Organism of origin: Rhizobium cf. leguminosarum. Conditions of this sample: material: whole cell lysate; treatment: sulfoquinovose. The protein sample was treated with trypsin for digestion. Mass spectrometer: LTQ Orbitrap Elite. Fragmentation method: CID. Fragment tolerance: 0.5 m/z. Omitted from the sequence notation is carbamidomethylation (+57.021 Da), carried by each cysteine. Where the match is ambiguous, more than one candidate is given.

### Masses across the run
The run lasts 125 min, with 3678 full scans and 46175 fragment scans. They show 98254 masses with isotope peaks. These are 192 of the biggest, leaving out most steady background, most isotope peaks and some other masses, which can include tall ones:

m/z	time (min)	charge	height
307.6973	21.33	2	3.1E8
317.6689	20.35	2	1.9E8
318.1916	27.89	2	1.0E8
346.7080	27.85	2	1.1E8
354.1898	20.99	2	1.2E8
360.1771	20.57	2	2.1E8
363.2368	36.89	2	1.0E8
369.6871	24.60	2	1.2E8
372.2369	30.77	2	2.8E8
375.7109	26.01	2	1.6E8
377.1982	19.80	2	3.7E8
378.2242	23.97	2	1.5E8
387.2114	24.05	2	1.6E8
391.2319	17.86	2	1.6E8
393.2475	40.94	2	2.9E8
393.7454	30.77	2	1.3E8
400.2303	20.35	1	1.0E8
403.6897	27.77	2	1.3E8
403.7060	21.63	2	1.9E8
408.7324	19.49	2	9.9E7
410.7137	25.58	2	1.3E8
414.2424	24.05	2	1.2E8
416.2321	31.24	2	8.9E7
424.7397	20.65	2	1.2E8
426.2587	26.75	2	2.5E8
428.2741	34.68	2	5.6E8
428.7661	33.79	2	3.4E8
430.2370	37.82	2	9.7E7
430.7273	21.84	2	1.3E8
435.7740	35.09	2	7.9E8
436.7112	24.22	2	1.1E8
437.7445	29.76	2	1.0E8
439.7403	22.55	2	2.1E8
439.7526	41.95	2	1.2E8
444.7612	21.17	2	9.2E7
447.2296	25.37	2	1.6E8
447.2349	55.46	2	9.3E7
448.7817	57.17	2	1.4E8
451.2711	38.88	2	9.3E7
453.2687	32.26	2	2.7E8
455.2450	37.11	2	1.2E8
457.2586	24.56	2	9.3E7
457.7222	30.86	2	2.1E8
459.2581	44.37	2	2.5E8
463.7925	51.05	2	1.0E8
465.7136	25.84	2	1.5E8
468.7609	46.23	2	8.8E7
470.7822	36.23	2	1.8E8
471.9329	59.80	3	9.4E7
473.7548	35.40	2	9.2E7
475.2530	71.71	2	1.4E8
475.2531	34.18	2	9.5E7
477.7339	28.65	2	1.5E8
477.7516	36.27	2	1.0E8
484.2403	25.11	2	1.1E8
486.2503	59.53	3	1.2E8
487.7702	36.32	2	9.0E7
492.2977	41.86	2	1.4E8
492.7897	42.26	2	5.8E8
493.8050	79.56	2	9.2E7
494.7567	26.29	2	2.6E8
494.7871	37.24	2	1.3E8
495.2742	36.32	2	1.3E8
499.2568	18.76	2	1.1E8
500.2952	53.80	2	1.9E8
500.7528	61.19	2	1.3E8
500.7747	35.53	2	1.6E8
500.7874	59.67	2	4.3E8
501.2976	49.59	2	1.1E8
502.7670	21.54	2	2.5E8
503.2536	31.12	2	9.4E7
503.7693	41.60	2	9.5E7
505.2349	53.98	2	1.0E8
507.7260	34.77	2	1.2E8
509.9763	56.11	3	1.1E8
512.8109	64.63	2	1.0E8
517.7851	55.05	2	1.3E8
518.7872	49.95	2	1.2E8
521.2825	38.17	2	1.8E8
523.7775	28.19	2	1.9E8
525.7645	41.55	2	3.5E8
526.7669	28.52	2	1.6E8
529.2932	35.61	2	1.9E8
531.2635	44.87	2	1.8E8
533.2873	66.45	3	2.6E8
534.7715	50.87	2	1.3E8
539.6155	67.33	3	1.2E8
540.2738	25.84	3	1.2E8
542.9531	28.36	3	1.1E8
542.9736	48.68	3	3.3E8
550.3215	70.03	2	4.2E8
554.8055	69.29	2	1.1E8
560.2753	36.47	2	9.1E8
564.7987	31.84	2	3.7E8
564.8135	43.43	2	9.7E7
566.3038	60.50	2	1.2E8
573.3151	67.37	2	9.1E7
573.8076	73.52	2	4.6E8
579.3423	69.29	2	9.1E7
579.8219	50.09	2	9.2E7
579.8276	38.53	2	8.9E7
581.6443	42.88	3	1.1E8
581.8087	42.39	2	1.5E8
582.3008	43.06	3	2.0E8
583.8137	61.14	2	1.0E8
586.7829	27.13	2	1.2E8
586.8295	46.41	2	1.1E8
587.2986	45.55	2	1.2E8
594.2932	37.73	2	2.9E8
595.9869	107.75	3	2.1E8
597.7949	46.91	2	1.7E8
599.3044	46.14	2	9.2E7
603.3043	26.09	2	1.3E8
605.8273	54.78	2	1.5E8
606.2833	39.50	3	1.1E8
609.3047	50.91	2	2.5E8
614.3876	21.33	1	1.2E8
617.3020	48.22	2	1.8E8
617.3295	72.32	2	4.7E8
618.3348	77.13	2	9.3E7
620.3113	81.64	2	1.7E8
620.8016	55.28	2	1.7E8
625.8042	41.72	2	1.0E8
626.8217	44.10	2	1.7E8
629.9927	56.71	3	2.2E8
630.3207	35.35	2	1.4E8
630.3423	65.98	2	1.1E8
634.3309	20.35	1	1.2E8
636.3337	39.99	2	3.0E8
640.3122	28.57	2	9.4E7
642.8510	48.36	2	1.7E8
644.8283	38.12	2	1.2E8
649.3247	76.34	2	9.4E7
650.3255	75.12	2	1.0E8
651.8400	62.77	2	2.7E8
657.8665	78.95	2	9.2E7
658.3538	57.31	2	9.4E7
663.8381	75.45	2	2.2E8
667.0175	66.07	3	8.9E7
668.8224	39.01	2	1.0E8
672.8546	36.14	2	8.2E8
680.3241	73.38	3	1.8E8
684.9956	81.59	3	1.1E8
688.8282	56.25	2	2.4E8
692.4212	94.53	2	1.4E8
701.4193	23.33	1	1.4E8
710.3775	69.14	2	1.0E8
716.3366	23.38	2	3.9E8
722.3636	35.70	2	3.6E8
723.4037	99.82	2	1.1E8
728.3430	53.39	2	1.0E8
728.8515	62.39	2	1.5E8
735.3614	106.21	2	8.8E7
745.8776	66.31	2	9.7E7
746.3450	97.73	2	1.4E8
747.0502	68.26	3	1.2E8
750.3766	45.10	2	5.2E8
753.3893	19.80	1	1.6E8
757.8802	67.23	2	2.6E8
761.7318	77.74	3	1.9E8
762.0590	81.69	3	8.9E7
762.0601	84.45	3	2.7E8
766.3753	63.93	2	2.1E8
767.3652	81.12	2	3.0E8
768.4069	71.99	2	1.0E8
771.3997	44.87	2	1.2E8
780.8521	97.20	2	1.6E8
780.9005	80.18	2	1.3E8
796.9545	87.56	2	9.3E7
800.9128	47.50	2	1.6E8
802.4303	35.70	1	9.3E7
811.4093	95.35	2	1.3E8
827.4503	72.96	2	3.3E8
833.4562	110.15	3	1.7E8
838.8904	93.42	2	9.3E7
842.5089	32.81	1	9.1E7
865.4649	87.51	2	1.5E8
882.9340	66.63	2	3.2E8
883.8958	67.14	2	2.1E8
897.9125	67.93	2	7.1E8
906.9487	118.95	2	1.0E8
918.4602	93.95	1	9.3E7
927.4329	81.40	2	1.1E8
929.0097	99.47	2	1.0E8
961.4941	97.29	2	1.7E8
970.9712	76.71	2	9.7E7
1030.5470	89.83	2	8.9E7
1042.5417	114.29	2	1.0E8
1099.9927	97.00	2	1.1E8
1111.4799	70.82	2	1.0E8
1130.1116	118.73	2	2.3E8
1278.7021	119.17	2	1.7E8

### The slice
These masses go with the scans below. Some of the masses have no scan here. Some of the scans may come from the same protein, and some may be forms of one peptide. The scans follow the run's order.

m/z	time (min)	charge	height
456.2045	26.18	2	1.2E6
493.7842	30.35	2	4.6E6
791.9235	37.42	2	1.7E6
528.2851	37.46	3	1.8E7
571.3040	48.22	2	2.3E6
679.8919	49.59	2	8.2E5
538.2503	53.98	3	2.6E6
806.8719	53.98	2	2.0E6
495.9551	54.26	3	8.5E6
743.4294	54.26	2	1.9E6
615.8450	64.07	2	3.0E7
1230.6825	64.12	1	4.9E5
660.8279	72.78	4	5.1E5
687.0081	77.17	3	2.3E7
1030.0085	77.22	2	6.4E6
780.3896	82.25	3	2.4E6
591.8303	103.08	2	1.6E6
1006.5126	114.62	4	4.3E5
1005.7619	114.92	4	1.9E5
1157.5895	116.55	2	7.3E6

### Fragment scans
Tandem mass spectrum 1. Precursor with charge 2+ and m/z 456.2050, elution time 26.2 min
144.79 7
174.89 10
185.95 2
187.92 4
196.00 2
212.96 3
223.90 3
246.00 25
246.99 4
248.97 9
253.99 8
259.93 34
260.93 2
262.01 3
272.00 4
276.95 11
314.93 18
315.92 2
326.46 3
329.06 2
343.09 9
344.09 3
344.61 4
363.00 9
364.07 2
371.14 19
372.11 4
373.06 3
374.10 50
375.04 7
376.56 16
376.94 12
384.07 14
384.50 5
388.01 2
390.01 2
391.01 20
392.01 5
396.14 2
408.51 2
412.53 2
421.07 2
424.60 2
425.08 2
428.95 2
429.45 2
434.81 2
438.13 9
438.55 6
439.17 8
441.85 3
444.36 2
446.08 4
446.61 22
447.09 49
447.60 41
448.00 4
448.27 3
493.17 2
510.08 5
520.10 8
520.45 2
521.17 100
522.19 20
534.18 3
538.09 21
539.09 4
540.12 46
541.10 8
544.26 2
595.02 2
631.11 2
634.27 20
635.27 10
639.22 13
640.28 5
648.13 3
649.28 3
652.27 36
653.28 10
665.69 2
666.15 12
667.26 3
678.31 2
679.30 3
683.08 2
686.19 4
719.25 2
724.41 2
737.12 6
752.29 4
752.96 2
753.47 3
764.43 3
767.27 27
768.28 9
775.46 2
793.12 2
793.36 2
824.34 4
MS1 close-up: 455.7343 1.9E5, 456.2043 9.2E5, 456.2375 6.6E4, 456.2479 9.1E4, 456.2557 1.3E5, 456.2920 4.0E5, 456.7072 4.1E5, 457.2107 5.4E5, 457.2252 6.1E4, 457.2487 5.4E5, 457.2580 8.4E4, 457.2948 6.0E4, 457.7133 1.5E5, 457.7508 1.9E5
Peak labels: 174.89 is y(1), 246.00 is y(2), 374.10 is y(3), 521.17 is y(4), 652.27 is y(5), 767.27 is y(6), 384.07 is y(6)^2, 824.34 is y(7), 259.93 is b(3), 391.01 is b(4), 538.09 is b(5), 666.15 is b(6), 737.12 is b(7), 520.10 is b(5)-H2O, 648.13 is b(6)-H2O, 719.25 is b(7)-H2O, 363.00 is a(4), 447.09 is precursor-H2O^2, 375.04 is y(3) iso1, 392.01 is b(4) iso1, 522.19 is y(4) iso1, 539.09 is b(5) iso1, 653.28 is y(5) iso1, 667.26 is b(6) iso1, 768.28 is y(6) iso1
Ranked matches:
  SGDMFQAR	confident
Protein: Putrescine-binding periplasmic protein (A4U53_28995, A0A179BHP5, Rhizobium leguminosarum)

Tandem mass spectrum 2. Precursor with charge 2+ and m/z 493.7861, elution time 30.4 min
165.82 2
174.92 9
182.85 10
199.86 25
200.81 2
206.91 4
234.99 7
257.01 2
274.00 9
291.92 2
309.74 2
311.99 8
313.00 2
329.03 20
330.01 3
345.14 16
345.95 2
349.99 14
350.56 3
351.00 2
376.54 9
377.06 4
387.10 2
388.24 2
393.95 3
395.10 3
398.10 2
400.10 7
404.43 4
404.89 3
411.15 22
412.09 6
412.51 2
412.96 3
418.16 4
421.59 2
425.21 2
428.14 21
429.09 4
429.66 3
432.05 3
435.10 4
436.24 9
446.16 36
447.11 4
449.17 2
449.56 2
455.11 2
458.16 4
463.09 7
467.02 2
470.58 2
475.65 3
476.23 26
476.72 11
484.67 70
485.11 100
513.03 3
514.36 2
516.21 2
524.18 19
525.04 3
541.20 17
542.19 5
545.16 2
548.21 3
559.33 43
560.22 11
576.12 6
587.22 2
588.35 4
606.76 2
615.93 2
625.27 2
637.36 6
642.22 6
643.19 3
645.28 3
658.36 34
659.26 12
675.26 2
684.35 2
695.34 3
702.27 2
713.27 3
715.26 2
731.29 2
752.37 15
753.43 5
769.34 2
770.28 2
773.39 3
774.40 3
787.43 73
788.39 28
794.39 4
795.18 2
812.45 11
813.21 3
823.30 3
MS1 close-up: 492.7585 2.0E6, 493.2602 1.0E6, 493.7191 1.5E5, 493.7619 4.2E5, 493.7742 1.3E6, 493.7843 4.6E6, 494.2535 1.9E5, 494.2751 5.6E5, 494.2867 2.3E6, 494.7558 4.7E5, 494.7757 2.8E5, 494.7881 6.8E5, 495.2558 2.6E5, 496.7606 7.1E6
Peak labels: 174.92 is y(1), 274.00 is y(2), 345.14 is y(3), 446.16 is y(4), 559.33 is y(5), 658.36 is y(6), 787.43 is y(7), 329.03 is b(3), 428.14 is b(4), 541.20 is b(5), 642.22 is b(6), 713.27 is b(7), 812.45 is b(8), 769.34 is y(7)-H2O, 311.99 is b(3)-NH3, 411.15 is b(4)-NH3, 524.18 is b(5)-NH3, 625.27 is b(6)-NH3, 695.34 is b(7)-H2O, 794.39 is b(8)-H2O, 485.11 is precursor-H2O^2, 412.09 is b(4)-NH3 iso1, 447.11 is y(4) iso1, 525.04 is b(5)-NH3 iso1, 560.22 is y(5) iso1, 643.19 is b(6) iso1, 659.26 is y(6) iso1, 788.39 is y(7) iso1
Ranked matches:
  AQEVLTAVR	confident
Protein: Putrescine-binding periplasmic protein (A4U53_28995, A0A179BHP5, Rhizobium leguminosarum)

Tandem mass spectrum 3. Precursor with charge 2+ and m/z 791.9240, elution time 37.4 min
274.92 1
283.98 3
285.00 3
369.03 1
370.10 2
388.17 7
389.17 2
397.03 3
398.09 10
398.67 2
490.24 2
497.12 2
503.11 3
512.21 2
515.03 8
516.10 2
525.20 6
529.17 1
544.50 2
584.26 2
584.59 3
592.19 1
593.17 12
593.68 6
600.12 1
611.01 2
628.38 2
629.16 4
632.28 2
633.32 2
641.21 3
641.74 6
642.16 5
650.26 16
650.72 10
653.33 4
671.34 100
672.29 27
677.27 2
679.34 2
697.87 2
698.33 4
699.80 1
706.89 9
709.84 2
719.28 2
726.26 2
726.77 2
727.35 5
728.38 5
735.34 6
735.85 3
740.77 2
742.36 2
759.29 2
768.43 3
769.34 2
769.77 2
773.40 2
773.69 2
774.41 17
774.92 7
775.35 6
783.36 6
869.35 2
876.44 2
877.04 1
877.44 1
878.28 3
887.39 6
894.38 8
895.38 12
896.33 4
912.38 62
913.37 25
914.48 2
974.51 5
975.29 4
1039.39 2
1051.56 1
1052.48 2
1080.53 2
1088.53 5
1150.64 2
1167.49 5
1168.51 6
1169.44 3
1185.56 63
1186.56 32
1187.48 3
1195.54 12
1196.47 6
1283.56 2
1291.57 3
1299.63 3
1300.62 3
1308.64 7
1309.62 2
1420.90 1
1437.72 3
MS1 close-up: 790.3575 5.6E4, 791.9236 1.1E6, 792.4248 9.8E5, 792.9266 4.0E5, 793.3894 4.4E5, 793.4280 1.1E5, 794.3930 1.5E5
Peak labels: 388.17 is y(3), 671.34 is y(6), 887.39 is y(8), 974.51 is y(9), 1088.53 is y(10), 1185.56 is y(11), 593.17 is y(11)^2, 1299.63 is y(12), 650.26 is y(12)^2, 706.89 is y(13)^2, 735.34 is y(14)^2, 398.09 is b(4), 912.38 is b(9), 1195.54 is b(12), 1308.64 is b(13), 653.33 is y(6)-H2O, 768.43 is y(7)-H2O, 1168.51 is y(11)-NH3, 679.34 is b(7)-NH3, 894.38 is b(9)-H2O, 895.38 is b(9)-NH3, 1291.57 is b(13)-NH3, 389.17 is y(3) iso1, 672.29 is y(6) iso1, 896.33 is b(9)-NH3 iso1, 913.37 is b(9) iso1, 1169.44 is y(11)-NH3 iso1, 1186.56 is y(11) iso1, 1196.47 is b(12) iso1, 1309.62 is b(13) iso1
Ranked matches:
  LGLNPNSTDPADLKK	confident
Protein: Putrescine-binding periplasmic protein (A4U53_28995, A0A179BHP5, Rhizobium leguminosarum)

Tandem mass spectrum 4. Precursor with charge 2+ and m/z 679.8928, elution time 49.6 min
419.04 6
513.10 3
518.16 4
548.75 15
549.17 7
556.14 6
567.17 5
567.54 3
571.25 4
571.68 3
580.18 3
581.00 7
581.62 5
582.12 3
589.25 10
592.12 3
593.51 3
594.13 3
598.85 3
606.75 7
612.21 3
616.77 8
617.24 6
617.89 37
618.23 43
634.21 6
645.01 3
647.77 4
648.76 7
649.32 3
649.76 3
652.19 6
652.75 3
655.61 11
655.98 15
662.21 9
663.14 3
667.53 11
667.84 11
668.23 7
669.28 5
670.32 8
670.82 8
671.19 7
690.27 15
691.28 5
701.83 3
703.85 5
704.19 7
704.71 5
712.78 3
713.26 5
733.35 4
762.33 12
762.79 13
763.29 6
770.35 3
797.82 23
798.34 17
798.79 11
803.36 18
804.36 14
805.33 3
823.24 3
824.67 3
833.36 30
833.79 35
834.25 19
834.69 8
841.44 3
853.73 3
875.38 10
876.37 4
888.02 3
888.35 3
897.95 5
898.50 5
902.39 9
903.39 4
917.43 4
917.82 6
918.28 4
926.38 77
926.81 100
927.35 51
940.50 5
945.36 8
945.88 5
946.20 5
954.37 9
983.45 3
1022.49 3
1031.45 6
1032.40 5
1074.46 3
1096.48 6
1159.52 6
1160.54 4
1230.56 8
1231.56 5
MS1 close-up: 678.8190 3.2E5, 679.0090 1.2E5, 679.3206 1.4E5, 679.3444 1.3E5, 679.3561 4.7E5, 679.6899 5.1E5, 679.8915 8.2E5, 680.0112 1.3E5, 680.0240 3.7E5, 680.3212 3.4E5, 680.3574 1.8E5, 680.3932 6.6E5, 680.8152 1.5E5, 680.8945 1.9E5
Peak labels: 419.04 is y(3), 518.16 is y(4), 589.25 is y(5), 690.27 is y(6), 803.36 is y(7), 902.39 is y(8), 1031.45 is y(9), 1159.52 is y(10), 1230.56 is y(11), 556.14 is b(5), 770.35 is b(7), 841.44 is b(8), 940.50 is b(9), 1096.48 is b(10), 548.75 is b(10)^2, 691.28 is y(6) iso1, 903.39 is y(8) iso1, 1032.40 is y(9) iso1, 1160.54 is y(10) iso1, 1231.56 is y(11) iso1
Ranked matches:
  KAQEVLTAVRPF	fairly confident
Protein: Putrescine-binding periplasmic protein (A4U53_28995, A0A179BHP5, Rhizobium leguminosarum)

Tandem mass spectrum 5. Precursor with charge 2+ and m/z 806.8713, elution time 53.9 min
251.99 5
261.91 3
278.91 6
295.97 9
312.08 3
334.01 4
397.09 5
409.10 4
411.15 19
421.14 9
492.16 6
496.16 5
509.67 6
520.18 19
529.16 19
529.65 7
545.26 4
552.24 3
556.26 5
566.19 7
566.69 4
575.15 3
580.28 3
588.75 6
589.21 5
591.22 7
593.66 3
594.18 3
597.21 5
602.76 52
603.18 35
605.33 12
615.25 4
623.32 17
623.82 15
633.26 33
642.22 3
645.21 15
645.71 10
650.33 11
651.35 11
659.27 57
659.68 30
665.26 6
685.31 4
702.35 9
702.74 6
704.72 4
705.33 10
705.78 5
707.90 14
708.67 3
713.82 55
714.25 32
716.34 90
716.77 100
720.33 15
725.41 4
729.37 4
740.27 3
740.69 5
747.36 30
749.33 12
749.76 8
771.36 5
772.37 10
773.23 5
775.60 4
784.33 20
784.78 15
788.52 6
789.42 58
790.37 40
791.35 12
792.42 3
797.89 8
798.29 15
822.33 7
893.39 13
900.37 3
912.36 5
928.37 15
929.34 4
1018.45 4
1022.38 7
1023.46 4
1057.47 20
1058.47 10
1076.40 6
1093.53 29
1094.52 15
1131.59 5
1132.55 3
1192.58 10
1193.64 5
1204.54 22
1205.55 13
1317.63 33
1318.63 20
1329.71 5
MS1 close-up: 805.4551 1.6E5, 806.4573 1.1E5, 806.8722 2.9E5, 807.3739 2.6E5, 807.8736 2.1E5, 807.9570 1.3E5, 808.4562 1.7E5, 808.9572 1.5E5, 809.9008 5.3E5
Peak labels: 409.10 is y(3), 556.26 is y(4), 685.31 is y(5), 822.33 is y(6), 893.39 is y(7), 1022.38 is y(8), 1093.53 is y(9), 1192.58 is y(10), 1329.71 is y(11), 713.82 is y(12)^2, 749.33 is y(13)^2, 421.14 is b(4), 520.18 is b(5), 591.22 is b(6), 720.33 is b(7), 928.37 is b(9), 1057.47 is b(10), 1204.54 is b(11), 602.76 is b(11)^2, 1317.63 is b(12), 659.27 is b(12)^2, 716.34 is b(13)^2, 1076.40 is y(9)-NH3, 702.35 is b(7)-H2O, 797.89 is precursor-H2O^2, 929.34 is b(9) iso1, 1023.46 is y(8) iso1, 1058.47 is b(10) iso1, 1094.52 is y(9) iso1, 1193.64 is y(10) iso1, 1205.55 is b(11) iso1, 1318.63 is b(12) iso1
Ranked matches:
  DAPHVAEAHEFINY	fairly confident
  DAPHVAEAHEFLNY	doubtful
Mass alone cannot separate the I and L versions.
Protein: Putrescine-binding periplasmic protein (A4U53_28995, A0A179BHP5, Rhizobium leguminosarum)

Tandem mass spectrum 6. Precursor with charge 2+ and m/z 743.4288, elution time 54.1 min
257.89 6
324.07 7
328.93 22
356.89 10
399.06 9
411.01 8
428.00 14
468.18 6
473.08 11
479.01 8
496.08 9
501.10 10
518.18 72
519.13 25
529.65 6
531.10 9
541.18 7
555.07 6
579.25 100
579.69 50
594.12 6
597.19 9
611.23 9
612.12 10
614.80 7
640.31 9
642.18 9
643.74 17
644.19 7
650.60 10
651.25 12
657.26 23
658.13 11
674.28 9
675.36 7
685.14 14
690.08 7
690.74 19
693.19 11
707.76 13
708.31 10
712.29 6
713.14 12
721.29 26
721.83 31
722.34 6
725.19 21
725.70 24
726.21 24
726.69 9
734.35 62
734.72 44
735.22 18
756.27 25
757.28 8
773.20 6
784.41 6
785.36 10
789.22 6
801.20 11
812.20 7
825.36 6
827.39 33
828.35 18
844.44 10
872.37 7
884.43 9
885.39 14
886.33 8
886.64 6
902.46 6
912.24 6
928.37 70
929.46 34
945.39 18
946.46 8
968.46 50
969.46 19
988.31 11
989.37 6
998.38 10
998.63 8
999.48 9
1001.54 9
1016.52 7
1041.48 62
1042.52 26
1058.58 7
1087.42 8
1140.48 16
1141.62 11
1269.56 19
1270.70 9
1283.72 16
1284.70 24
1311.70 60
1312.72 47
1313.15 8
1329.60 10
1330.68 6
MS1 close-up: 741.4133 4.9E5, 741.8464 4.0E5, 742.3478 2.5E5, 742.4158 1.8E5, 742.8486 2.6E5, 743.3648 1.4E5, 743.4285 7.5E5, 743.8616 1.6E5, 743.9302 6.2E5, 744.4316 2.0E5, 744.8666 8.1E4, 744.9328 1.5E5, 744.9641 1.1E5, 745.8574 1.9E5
Against scan 2, this peptide measures about 499.29 Da heavier. Recurring here: scan 2's b(3), b(4), b(5), b(6), b(7) and b(8). Shifted by that mass: scan 2's y(1) to 674.28 (y(5) here), y(2) to 773.20 (y(6) here), y(3) to 844.44 (y(7) here), y(4) to 945.39 (y(8) here), y(5) to 1058.58 (y(9) here).
Peak labels: 518.18 is y(4), 674.28 is y(5), 773.20 is y(6), 844.44 is y(7), 945.39 is y(8), 1058.58 is y(9), 529.65 is y(9)^2, 579.25 is y(10)^2, 328.93 is b(3), 428.00 is b(4), 541.18 is b(5), 642.18 is b(6), 713.14 is b(7), 812.20 is b(8), 968.46 is b(9), 1311.70 is b(12), 501.10 is y(4)-NH3, 657.26 is y(5)-NH3, 411.01 is b(4)-NH3, 784.41 is a(8), 734.35 is precursor-H2O^2, 519.13 is y(4) iso1, 658.13 is y(5)-NH3 iso1, 946.46 is y(8) iso1, 969.46 is b(9) iso1, 1312.72 is b(12) iso1
Ranked matches:
  AQEVLTAVRPFVR	confident
Protein: Putrescine-binding periplasmic protein (A4U53_28995, A0A179BHP5, Rhizobium leguminosarum)

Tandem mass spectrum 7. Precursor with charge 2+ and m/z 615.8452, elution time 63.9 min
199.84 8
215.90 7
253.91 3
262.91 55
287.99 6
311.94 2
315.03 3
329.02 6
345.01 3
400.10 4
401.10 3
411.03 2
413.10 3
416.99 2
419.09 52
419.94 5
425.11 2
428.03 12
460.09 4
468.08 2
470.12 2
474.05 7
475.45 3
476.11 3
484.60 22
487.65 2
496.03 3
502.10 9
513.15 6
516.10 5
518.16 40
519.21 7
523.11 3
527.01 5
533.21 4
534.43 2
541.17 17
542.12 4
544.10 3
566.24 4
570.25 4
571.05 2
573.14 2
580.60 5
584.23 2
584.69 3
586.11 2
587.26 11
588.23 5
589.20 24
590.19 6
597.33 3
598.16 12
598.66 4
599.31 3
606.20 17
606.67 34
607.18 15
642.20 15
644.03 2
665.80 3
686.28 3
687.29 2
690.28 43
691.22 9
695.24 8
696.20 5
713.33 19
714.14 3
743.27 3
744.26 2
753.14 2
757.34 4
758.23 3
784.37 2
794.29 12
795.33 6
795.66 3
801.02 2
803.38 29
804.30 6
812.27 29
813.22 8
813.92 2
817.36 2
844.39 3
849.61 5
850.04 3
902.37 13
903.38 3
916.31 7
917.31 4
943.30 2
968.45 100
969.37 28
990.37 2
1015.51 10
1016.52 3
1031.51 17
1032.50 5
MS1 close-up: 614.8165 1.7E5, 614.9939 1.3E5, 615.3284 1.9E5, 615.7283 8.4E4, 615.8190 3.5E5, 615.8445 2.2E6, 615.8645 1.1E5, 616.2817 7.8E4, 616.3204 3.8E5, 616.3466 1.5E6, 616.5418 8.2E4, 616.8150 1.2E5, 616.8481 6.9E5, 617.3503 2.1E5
Against scan 4, the neutral mass is about 128.10 Da lighter. The peaks in common include scan 4's y(3), y(4), y(5), y(6), y(7), y(8) and y(9). Shifted by that mass: that scan's b(5) to 428.03 (b(4) here), b(7) to 642.20 (b(6) here), b(8) to 713.33 (b(7) here), b(9) to 812.27 (b(8) here), b(10) to 968.45 (b(9) here).
Peak labels: 262.91 is y(2), 419.09 is y(3), 518.16 is y(4), 589.20 is y(5), 690.28 is y(6), 803.38 is y(7), 902.37 is y(8), 1031.51 is y(9), 329.02 is b(3), 428.03 is b(4), 541.17 is b(5), 642.20 is b(6), 713.33 is b(7), 812.27 is b(8), 968.45 is b(9), 484.60 is b(9)^2, 311.94 is b(3)-NH3, 411.03 is b(4)-NH3, 523.11 is b(5)-H2O, 695.24 is b(7)-H2O, 794.29 is b(8)-H2O, 400.10 is a(4), 606.67 is precursor-H2O^2, 419.94 is y(3) iso1, 519.21 is y(4) iso1, 542.12 is b(5) iso1, 590.19 is y(5) iso1, 691.22 is y(6) iso1, 714.14 is b(7) iso1, 804.30 is y(7) iso1, 813.22 is b(8) iso1, 903.38 is y(8) iso1, 969.37 is b(9) iso1, 1032.50 is y(9) iso1
Ranked matches:
  AQEVLTAVRPF	confident
Protein: Putrescine-binding periplasmic protein (A4U53_28995, A0A179BHP5, Rhizobium leguminosarum)

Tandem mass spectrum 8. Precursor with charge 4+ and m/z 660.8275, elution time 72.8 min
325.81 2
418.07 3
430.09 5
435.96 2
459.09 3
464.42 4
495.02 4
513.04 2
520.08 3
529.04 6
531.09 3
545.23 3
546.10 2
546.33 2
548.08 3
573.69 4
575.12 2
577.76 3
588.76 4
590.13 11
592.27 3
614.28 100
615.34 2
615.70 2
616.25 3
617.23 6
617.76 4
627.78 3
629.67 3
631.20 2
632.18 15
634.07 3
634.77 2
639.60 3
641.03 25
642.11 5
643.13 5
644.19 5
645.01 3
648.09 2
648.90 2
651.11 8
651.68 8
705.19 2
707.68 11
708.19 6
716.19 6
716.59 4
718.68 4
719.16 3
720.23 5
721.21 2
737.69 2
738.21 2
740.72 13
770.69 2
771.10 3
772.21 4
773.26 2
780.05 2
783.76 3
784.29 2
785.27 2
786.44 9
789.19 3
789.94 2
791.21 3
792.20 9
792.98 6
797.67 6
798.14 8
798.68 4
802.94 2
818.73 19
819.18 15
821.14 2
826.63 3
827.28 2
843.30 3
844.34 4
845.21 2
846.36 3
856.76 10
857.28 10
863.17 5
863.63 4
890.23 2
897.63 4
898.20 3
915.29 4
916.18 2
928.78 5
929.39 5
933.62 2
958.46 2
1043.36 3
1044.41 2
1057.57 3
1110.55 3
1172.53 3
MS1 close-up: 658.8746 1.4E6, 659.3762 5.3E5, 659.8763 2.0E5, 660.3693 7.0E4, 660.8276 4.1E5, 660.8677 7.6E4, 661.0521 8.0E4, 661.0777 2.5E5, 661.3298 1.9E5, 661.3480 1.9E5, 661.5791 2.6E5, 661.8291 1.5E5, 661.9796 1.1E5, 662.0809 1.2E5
Peak labels: 792.20 is y(13)^2, 857.28 is y(14)^2, 641.03 is y(16)^3, 740.72 is y(19)^3, 786.44 is y(20)^3, 818.73 is y(21)^3, 720.23 is b(7), 1057.57 is b(10), 721.21 is b(7) iso1
Ranked matches:
  DAPHVAEAHEFINYMMKPEVIAK	confident
Protein: Putrescine-binding periplasmic protein (A4U53_28995, A0A179BHP5, Rhizobium leguminosarum)

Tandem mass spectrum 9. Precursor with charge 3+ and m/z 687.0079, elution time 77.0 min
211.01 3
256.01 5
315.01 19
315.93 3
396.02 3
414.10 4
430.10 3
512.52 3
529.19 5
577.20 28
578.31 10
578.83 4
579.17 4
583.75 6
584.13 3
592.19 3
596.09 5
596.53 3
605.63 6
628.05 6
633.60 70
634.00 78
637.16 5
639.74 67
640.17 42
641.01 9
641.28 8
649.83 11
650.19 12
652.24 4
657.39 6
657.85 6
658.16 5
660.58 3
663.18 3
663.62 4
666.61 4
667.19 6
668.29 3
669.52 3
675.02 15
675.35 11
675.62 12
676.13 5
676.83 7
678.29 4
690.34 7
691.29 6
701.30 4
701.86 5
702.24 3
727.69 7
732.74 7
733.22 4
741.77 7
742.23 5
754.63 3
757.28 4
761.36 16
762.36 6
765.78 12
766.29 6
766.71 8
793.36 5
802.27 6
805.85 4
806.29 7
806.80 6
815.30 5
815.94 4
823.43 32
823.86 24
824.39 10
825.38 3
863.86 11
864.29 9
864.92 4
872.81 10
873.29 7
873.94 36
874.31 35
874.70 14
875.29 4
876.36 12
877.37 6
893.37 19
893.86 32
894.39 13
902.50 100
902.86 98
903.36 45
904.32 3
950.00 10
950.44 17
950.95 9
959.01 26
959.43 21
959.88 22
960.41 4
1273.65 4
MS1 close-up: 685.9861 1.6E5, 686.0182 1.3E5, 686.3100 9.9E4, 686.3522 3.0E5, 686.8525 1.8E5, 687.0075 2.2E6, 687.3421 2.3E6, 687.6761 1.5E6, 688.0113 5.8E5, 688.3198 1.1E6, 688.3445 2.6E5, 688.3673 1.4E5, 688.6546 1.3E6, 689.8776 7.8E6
Peak labels: 315.01 is y(3), 430.10 is y(4), 577.20 is y(5), 690.34 is y(6), 761.36 is y(7), 876.36 is y(8), 1273.65 is y(11), 701.30 is y(12)^2, 765.78 is y(13)^2, 823.43 is y(14)^2, 873.94 is y(15)^2, 902.50 is y(16)^2, 959.01 is y(17)^2, 639.74 is y(17)^3, 256.01 is b(3), 414.10 is b(5), 529.19 is b(6), 592.19 is b(11)^2, 650.19 is b(12)^2, 741.77 is b(14)^2, 872.81 is b(16)^2, 893.37 is y(16)-H2O^2, 950.00 is y(17)-H2O^2, 863.86 is b(16)-H2O^2, 578.31 is y(5) iso1, 762.36 is y(7) iso1, 877.37 is y(8) iso1
Ranked matches:
  AALGTDEKPNWDALFDPAK	confident
Protein: Putrescine-binding periplasmic protein (A4U53_28995, A0A179BHP5, Rhizobium leguminosarum)

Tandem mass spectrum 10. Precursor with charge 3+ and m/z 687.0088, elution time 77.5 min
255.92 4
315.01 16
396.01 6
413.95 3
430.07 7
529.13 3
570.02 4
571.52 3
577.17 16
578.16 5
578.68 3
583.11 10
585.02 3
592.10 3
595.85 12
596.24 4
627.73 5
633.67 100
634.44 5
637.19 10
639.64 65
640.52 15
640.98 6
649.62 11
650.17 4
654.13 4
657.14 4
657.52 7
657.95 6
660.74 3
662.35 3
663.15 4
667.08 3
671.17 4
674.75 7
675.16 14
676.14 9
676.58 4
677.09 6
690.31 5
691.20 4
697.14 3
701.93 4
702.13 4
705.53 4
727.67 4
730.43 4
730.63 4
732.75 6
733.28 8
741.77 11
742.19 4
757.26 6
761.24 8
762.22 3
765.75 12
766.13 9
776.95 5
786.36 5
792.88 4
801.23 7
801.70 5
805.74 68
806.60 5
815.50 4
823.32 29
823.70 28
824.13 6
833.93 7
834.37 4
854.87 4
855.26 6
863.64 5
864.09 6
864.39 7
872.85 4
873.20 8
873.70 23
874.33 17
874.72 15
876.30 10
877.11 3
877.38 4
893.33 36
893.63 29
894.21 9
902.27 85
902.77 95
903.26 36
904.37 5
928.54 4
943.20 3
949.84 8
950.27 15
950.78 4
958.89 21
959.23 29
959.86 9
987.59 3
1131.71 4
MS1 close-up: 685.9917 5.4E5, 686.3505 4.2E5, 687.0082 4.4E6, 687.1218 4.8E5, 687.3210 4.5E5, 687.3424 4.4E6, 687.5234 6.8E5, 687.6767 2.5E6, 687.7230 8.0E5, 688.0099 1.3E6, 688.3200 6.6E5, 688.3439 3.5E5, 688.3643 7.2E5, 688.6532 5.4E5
Same precursor as scan 9. The peaks in common include scan 9's y(7), y(8), y(13)^2, y(14)^2, y(15)^2, y(16)^2, y(17)^2 and y(17)^3.
Peak labels: 315.01 is y(3), 577.17 is y(5), 690.31 is y(6), 761.24 is y(7), 876.30 is y(8), 637.19 is y(11)^2, 765.75 is y(13)^2, 823.32 is y(14)^2, 874.33 is y(15)^2, 902.77 is y(16)^2, 959.23 is y(17)^2, 639.64 is y(17)^3, 529.13 is b(6), 786.36 is b(8), 649.62 is b(12)^2, 741.77 is b(14)^2, 893.63 is y(16)-H2O^2, 583.11 is y(15)^3 or b(11)-H2O^2, 578.16 is y(5) iso1, 762.22 is y(7) iso1, 877.11 is y(8) iso1
Ranked matches:
  AALGTDEKPNWDALFDPAK	confident
Protein: Putrescine-binding periplasmic protein (A4U53_28995, A0A179BHP5, Rhizobium leguminosarum)

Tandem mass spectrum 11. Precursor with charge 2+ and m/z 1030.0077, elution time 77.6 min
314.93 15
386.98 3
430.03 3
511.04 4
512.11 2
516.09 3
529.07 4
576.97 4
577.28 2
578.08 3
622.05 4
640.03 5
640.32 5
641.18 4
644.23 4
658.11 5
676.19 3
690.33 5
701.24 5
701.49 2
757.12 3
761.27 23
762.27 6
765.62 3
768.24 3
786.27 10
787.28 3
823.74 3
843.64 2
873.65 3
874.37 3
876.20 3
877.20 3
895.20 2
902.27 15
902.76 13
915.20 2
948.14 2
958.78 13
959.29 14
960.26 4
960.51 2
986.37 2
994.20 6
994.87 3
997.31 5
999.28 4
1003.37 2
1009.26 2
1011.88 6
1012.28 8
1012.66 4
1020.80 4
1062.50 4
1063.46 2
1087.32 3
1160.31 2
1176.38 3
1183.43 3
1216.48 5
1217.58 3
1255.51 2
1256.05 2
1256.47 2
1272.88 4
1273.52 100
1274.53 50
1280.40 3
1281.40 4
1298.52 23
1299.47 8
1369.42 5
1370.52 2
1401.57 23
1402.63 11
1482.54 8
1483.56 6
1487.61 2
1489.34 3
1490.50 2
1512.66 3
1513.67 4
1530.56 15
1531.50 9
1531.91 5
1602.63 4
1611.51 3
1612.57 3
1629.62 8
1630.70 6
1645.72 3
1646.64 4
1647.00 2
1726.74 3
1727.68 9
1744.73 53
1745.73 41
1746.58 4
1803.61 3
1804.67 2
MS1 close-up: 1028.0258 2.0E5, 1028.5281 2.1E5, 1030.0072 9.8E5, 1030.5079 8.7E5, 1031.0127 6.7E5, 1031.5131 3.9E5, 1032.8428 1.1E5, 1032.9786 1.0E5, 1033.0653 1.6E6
The same neutral mass as scan 9, in a different charge state. Recurring here: that scan's y(5), y(6), y(7), y(8), y(11), y(12)^2, y(16)^2 and y(17)^2.
Peak labels: 314.93 is y(3), 430.03 is y(4), 577.28 is y(5), 690.33 is y(6), 761.27 is y(7), 876.20 is y(8), 1062.50 is y(9), 1176.38 is y(10), 1273.52 is y(11), 1401.57 is y(12), 701.24 is y(12)^2, 1530.56 is y(13), 1645.72 is y(14), 902.27 is y(16)^2, 959.29 is y(17)^2, 529.07 is b(6), 658.11 is b(7), 786.27 is b(8), 997.31 is b(10), 1183.43 is b(11), 1298.52 is b(12), 1369.42 is b(13), 1482.54 is b(14), 1629.62 is b(15), 1744.73 is b(16), 1255.51 is y(11)-H2O, 1512.66 is y(13)-H2O, 1513.67 is y(13)-NH3, 511.04 is b(6)-H2O, 768.24 is b(8)-H2O, 1280.40 is b(12)-H2O, 1281.40 is b(12)-NH3, 1612.57 is b(15)-NH3, 1726.74 is b(16)-H2O, 1727.68 is b(16)-NH3, 762.27 is y(7) iso1, 787.28 is b(8) iso1, 1063.46 is y(9) iso1, 1274.53 is y(11) iso1, 1299.47 is b(12) iso1, 1370.52 is b(13) iso1, 1402.63 is y(12) iso1, 1483.56 is b(14) iso1, 1531.50 is y(13) iso1, 1630.70 is b(15) iso1, 1646.64 is y(14) iso1, 1745.73 is b(16) iso1
Ranked matches:
  AALGTDEKPNWDALFDPAK	confident
Protein: Putrescine-binding periplasmic protein (A4U53_28995, A0A179BHP5, Rhizobium leguminosarum)

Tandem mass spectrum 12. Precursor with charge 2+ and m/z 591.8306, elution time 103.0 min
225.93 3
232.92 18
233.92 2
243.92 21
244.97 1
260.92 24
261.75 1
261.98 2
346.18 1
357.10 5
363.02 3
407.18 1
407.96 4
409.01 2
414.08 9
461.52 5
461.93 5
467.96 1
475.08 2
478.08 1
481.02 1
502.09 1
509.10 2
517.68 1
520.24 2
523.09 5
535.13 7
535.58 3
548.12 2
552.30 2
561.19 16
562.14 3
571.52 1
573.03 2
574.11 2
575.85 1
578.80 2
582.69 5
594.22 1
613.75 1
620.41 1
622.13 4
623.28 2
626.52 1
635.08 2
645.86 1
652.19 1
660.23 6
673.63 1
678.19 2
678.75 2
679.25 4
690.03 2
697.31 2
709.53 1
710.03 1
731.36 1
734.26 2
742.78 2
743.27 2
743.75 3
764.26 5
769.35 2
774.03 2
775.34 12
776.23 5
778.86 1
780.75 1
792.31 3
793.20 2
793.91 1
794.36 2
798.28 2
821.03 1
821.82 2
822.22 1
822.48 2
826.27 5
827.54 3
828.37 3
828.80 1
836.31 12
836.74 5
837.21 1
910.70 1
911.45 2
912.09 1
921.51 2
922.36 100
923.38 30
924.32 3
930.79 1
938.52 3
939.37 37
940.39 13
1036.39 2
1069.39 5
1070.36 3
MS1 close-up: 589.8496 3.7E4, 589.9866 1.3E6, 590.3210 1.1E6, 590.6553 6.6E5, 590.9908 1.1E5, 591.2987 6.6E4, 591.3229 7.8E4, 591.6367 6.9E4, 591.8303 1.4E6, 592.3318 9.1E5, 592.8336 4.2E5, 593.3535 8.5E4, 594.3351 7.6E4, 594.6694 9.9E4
Peak labels: 243.92 is y(2), 357.10 is y(3), 414.08 is y(4), 561.19 is y(5), 660.23 is y(6), 775.34 is y(7), 922.36 is y(8), 1069.39 is y(9), 535.13 is y(9)^2, 260.92 is b(2), 407.96 is b(3), 523.09 is b(4), 622.13 is b(5), 769.35 is b(6), 826.27 is b(7), 939.37 is b(8), 1036.39 is b(9), 225.93 is y(2)-H2O, 232.92 is a(2), 798.28 is a(7), 582.69 is precursor-H2O^2, 409.01 is b(3) iso1, 562.14 is y(5) iso1, 623.28 is b(5) iso1, 776.23 is y(7) iso1, 923.38 is y(8) iso1, 940.39 is b(8) iso1, 1070.36 is y(9) iso1
Ranked matches:
  IFFDVFGIPK	confident
Protein: Putrescine-binding periplasmic protein (A4U53_28995, A0A179BHP5, Rhizobium leguminosarum)

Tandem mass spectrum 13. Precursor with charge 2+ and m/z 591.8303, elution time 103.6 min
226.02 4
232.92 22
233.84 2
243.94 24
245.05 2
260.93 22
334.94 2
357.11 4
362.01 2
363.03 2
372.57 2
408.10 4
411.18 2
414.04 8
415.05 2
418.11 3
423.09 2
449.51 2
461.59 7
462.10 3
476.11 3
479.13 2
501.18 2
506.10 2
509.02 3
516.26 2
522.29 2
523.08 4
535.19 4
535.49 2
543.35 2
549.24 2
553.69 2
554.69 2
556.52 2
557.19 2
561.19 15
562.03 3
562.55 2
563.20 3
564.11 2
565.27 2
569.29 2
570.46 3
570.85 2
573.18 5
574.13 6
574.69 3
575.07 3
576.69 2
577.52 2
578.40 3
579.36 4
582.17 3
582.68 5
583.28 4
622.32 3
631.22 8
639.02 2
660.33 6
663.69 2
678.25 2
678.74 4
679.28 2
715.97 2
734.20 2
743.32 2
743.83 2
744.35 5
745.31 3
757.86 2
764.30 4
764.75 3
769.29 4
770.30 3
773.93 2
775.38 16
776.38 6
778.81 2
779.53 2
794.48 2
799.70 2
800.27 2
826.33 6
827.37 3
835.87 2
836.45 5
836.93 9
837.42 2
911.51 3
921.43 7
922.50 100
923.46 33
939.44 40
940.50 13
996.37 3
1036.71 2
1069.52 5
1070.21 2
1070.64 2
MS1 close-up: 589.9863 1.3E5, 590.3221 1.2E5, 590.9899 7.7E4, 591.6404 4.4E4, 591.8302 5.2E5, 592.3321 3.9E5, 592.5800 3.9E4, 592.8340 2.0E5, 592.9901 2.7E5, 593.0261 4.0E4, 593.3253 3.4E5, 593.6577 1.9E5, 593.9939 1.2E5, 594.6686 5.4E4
Same precursor as scan 12. Recurring here: that scan's b(8), y(2), y(3), y(5), y(6), y(7), y(8) and y(9).
Peak labels: 243.94 is y(2), 357.11 is y(3), 561.19 is y(5), 660.33 is y(6), 775.38 is y(7), 922.50 is y(8), 1069.52 is y(9), 260.93 is b(2), 408.10 is b(3), 523.08 is b(4), 622.32 is b(5), 769.29 is b(6), 826.33 is b(7), 939.44 is b(8), 921.43 is b(8)-H2O, 232.92 is a(2), 562.03 is y(5) iso1, 776.38 is y(7) iso1, 827.37 is b(7) iso1, 923.46 is y(8) iso1, 940.50 is b(8) iso1
Ranked matches:
  IFFDVFGIPK	confident
Protein: Putrescine-binding periplasmic protein (A4U53_28995, A0A179BHP5, Rhizobium leguminosarum)

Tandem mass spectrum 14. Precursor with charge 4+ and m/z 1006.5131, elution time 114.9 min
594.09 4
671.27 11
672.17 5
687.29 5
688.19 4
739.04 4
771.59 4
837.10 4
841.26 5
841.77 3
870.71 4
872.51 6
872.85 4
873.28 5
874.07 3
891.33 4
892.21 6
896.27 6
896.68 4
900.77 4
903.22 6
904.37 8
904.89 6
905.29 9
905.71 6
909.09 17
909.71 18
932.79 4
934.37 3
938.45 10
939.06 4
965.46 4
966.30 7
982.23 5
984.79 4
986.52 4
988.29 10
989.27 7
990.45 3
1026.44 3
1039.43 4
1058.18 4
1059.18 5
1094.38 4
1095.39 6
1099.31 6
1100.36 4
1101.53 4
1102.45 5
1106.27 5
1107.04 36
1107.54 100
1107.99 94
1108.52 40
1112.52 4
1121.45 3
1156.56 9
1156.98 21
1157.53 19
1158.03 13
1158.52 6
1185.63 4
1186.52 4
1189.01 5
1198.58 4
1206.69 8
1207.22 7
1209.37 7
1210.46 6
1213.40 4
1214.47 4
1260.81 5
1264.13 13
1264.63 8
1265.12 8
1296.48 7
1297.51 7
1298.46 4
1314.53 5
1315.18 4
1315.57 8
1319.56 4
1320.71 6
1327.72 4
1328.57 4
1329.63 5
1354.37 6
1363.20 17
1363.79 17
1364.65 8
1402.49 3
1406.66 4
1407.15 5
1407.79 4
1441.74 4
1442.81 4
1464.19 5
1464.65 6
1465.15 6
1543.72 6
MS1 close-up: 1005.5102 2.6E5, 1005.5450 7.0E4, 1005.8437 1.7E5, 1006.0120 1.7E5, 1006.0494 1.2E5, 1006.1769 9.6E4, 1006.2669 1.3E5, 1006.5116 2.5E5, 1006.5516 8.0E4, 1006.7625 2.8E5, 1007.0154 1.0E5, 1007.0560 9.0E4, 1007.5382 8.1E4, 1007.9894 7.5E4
Peak labels: 671.27 is y(6), 1186.52 is y(11), 909.71 is y(17)^2, 1107.54 is y(21)^2, 1156.98 is y(22)^2, 1264.13 is y(24)^2, 1363.20 is y(26)^2, 938.45 is y(27)^3, 687.29 is b(6), 988.29 is b(18)-NH3^2, 672.17 is y(6) iso1
Ranked matches:
  LKDCGIYMLDSPTDVVPSVLAYLGLNPN[Deamidated]STDPADLKK via the M+2 peak	leaning
  LKDCGIYMLDSPTDVVPSVLAYLGLN[Deamidated]PNSTDPADLKK via the M+2 peak	doubtful
Protein: Putrescine-binding periplasmic protein (A4U53_28995, A0A179BHP5, Rhizobium leguminosarum)

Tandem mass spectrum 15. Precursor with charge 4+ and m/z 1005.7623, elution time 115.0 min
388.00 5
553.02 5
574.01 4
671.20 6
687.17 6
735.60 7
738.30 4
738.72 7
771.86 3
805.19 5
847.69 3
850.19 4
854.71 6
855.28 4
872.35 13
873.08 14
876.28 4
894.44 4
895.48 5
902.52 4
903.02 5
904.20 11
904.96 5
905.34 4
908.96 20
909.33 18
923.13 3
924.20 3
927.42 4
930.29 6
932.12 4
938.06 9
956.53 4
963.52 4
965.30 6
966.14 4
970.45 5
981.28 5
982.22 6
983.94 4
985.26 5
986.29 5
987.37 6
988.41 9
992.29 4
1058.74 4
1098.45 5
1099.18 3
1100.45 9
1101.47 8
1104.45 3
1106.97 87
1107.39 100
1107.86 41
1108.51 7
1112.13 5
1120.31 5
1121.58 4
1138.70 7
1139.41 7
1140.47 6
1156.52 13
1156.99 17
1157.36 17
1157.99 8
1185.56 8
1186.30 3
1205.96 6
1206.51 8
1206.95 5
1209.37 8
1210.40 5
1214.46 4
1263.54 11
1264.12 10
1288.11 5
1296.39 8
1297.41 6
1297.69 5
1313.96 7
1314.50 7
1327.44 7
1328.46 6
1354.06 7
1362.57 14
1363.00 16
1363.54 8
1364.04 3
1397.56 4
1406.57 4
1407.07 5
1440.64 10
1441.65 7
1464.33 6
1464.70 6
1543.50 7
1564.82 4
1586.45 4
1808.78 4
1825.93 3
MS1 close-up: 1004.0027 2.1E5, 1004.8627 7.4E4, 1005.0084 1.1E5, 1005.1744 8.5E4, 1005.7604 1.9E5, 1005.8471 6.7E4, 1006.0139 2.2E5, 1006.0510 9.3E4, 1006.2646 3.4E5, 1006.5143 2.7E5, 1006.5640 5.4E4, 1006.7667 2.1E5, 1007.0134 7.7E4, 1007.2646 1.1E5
Peak labels: 1185.56 is y(11), 1058.74 is y(20)^2, 1107.39 is y(21)^2, 1156.99 is y(22)^2, 1263.54 is y(24)^2, 1363.00 is y(26)^2, 938.06 is y(27)^3, 904.20 is b(16)^2, 1564.82 is y(15)-H2O, 963.52 is b(8)-H2O, 908.96 is y(17)^2 or y(26)^3
Ranked matches:
  LKDCGIYMLDSPTDVVPSVLAYLGLNPNSTDPADLKK	confident
Protein: Putrescine-binding periplasmic protein (A4U53_28995, A0A179BHP5, Rhizobium leguminosarum)

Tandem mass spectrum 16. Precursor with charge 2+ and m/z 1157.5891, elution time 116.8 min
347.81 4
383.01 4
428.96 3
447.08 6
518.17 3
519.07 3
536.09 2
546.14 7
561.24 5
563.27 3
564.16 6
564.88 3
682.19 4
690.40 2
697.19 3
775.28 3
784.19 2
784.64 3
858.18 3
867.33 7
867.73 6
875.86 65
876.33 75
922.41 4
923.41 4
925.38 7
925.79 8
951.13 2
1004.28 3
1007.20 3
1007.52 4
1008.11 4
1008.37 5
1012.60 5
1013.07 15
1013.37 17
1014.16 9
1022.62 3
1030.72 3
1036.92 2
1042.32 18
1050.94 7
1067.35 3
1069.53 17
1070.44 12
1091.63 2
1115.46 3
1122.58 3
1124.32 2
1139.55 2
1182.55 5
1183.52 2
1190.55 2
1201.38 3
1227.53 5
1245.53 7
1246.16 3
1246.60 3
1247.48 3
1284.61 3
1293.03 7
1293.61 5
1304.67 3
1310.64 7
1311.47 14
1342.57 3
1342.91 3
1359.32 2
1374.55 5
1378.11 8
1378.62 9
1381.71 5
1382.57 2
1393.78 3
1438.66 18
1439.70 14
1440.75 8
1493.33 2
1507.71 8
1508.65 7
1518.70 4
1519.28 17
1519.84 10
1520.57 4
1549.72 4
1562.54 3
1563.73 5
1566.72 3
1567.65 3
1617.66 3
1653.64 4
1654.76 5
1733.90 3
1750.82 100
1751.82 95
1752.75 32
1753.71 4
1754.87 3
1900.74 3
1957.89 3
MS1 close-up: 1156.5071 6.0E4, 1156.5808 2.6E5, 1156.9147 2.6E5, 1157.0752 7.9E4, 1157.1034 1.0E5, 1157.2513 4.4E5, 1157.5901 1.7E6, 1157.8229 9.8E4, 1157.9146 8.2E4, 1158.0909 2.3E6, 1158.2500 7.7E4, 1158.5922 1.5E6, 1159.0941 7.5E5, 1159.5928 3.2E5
Relative to scan 12, the neutral mass is about 1131.52 Da heavier. The peaks in common include that scan's y(5), y(7), y(8) and y(9). Shifted by that mass: scan 12's b(4) to 1654.76 (b(15) here), b(7) to 1957.89 (b(18) here).
Peak labels: 561.24 is y(5), 775.28 is y(7), 922.41 is y(8), 1069.53 is y(9), 1182.55 is y(10), 1310.64 is y(11), 1381.71 is y(12), 1438.66 is y(13), 1566.72 is y(14), 1750.82 is y(16), 875.86 is y(16)^2, 925.79 is y(17)^2, 564.16 is b(5), 876.33 is b(8), 1245.53 is b(12), 1654.76 is b(15), 1957.89 is b(18), 1293.61 is y(11)-NH3, 1549.72 is y(14)-NH3, 1733.90 is y(16)-NH3, 447.08 is b(4)-H2O, 546.14 is b(5)-H2O, 1115.46 is b(11)-NH3, 1227.53 is b(12)-H2O, 1374.55 is b(13)-H2O, 1070.44 is y(9) iso1, 1183.52 is y(10) iso1, 1382.57 is y(12) iso1, 1439.70 is y(13) iso1, 1567.65 is y(14) iso1, 1751.82 is y(16) iso1
Ranked matches:
  VDYSVPSQGAQIFFDVFGIPK	confident
Protein: Putrescine-binding periplasmic protein (A4U53_28995, A0A179BHP5, Rhizobium leguminosarum)

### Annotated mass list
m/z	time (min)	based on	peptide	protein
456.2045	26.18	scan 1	SGDMFQAR	Putrescine-binding periplasmic protein (A0A179BHP5)
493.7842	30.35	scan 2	AQEVLTAVR	Putrescine-binding periplasmic protein (A0A179BHP5)
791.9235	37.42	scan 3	LGLNPNSTDPADLKK	Putrescine-binding periplasmic protein (A0A179BHP5)
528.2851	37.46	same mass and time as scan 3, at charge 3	LGLNPNSTDPADLKK	Putrescine-binding periplasmic protein (A0A179BHP5)
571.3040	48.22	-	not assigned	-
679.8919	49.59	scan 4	KAQEVLTAVRPF	Putrescine-binding periplasmic protein (A0A179BHP5)
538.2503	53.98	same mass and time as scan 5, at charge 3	DAPHVAEAHEFINY	Putrescine-binding periplasmic protein (A0A179BHP5)
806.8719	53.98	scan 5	DAPHVAEAHEFINY	Putrescine-binding periplasmic protein (A0A179BHP5)
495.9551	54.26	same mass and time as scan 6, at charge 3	AQEVLTAVRPFVR	Putrescine-binding periplasmic protein (A0A179BHP5)
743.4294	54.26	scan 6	AQEVLTAVRPFVR	Putrescine-binding periplasmic protein (A0A179BHP5)
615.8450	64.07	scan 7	AQEVLTAVRPF	Putrescine-binding periplasmic protein (A0A179BHP5)
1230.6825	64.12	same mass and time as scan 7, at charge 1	AQEVLTAVRPF	Putrescine-binding periplasmic protein (A0A179BHP5)
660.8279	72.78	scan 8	DAPHVAEAHEFINYMMKPEVIAK	Putrescine-binding periplasmic protein (A0A179BHP5)
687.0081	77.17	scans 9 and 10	AALGTDEKPNWDALFDPAK	Putrescine-binding periplasmic protein (A0A179BHP5)
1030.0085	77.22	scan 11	AALGTDEKPNWDALFDPAK	Putrescine-binding periplasmic protein (A0A179BHP5)
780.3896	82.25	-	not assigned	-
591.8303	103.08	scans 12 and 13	IFFDVFGIPK	Putrescine-binding periplasmic protein (A0A179BHP5)
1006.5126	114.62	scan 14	LKDCGIYMLDSPTDVVPSVLAYLGLNPN[Deamidated]STDPADLKK via the M+2 peak (uncertain)	Putrescine-binding periplasmic protein (A0A179BHP5)
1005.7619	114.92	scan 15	LKDCGIYMLDSPTDVVPSVLAYLGLNPNSTDPADLKK	Putrescine-binding periplasmic protein (A0A179BHP5)
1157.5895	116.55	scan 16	VDYSVPSQGAQIFFDVFGIPK	Putrescine-binding periplasmic protein (A0A179BHP5)

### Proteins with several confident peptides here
- Scans 1, 2, 3, 4, 5, 6, 7, 8, 9, 10, 11, 12, 13, 14, 15 and 16: 12 peptides of Putrescine-binding periplasmic protein (A4U53_28995, A0A179BHP5, Rhizobium leguminosarum). These scans cover residues 146-164, 168-217, 240-247 and 259-302 of its 365 residues.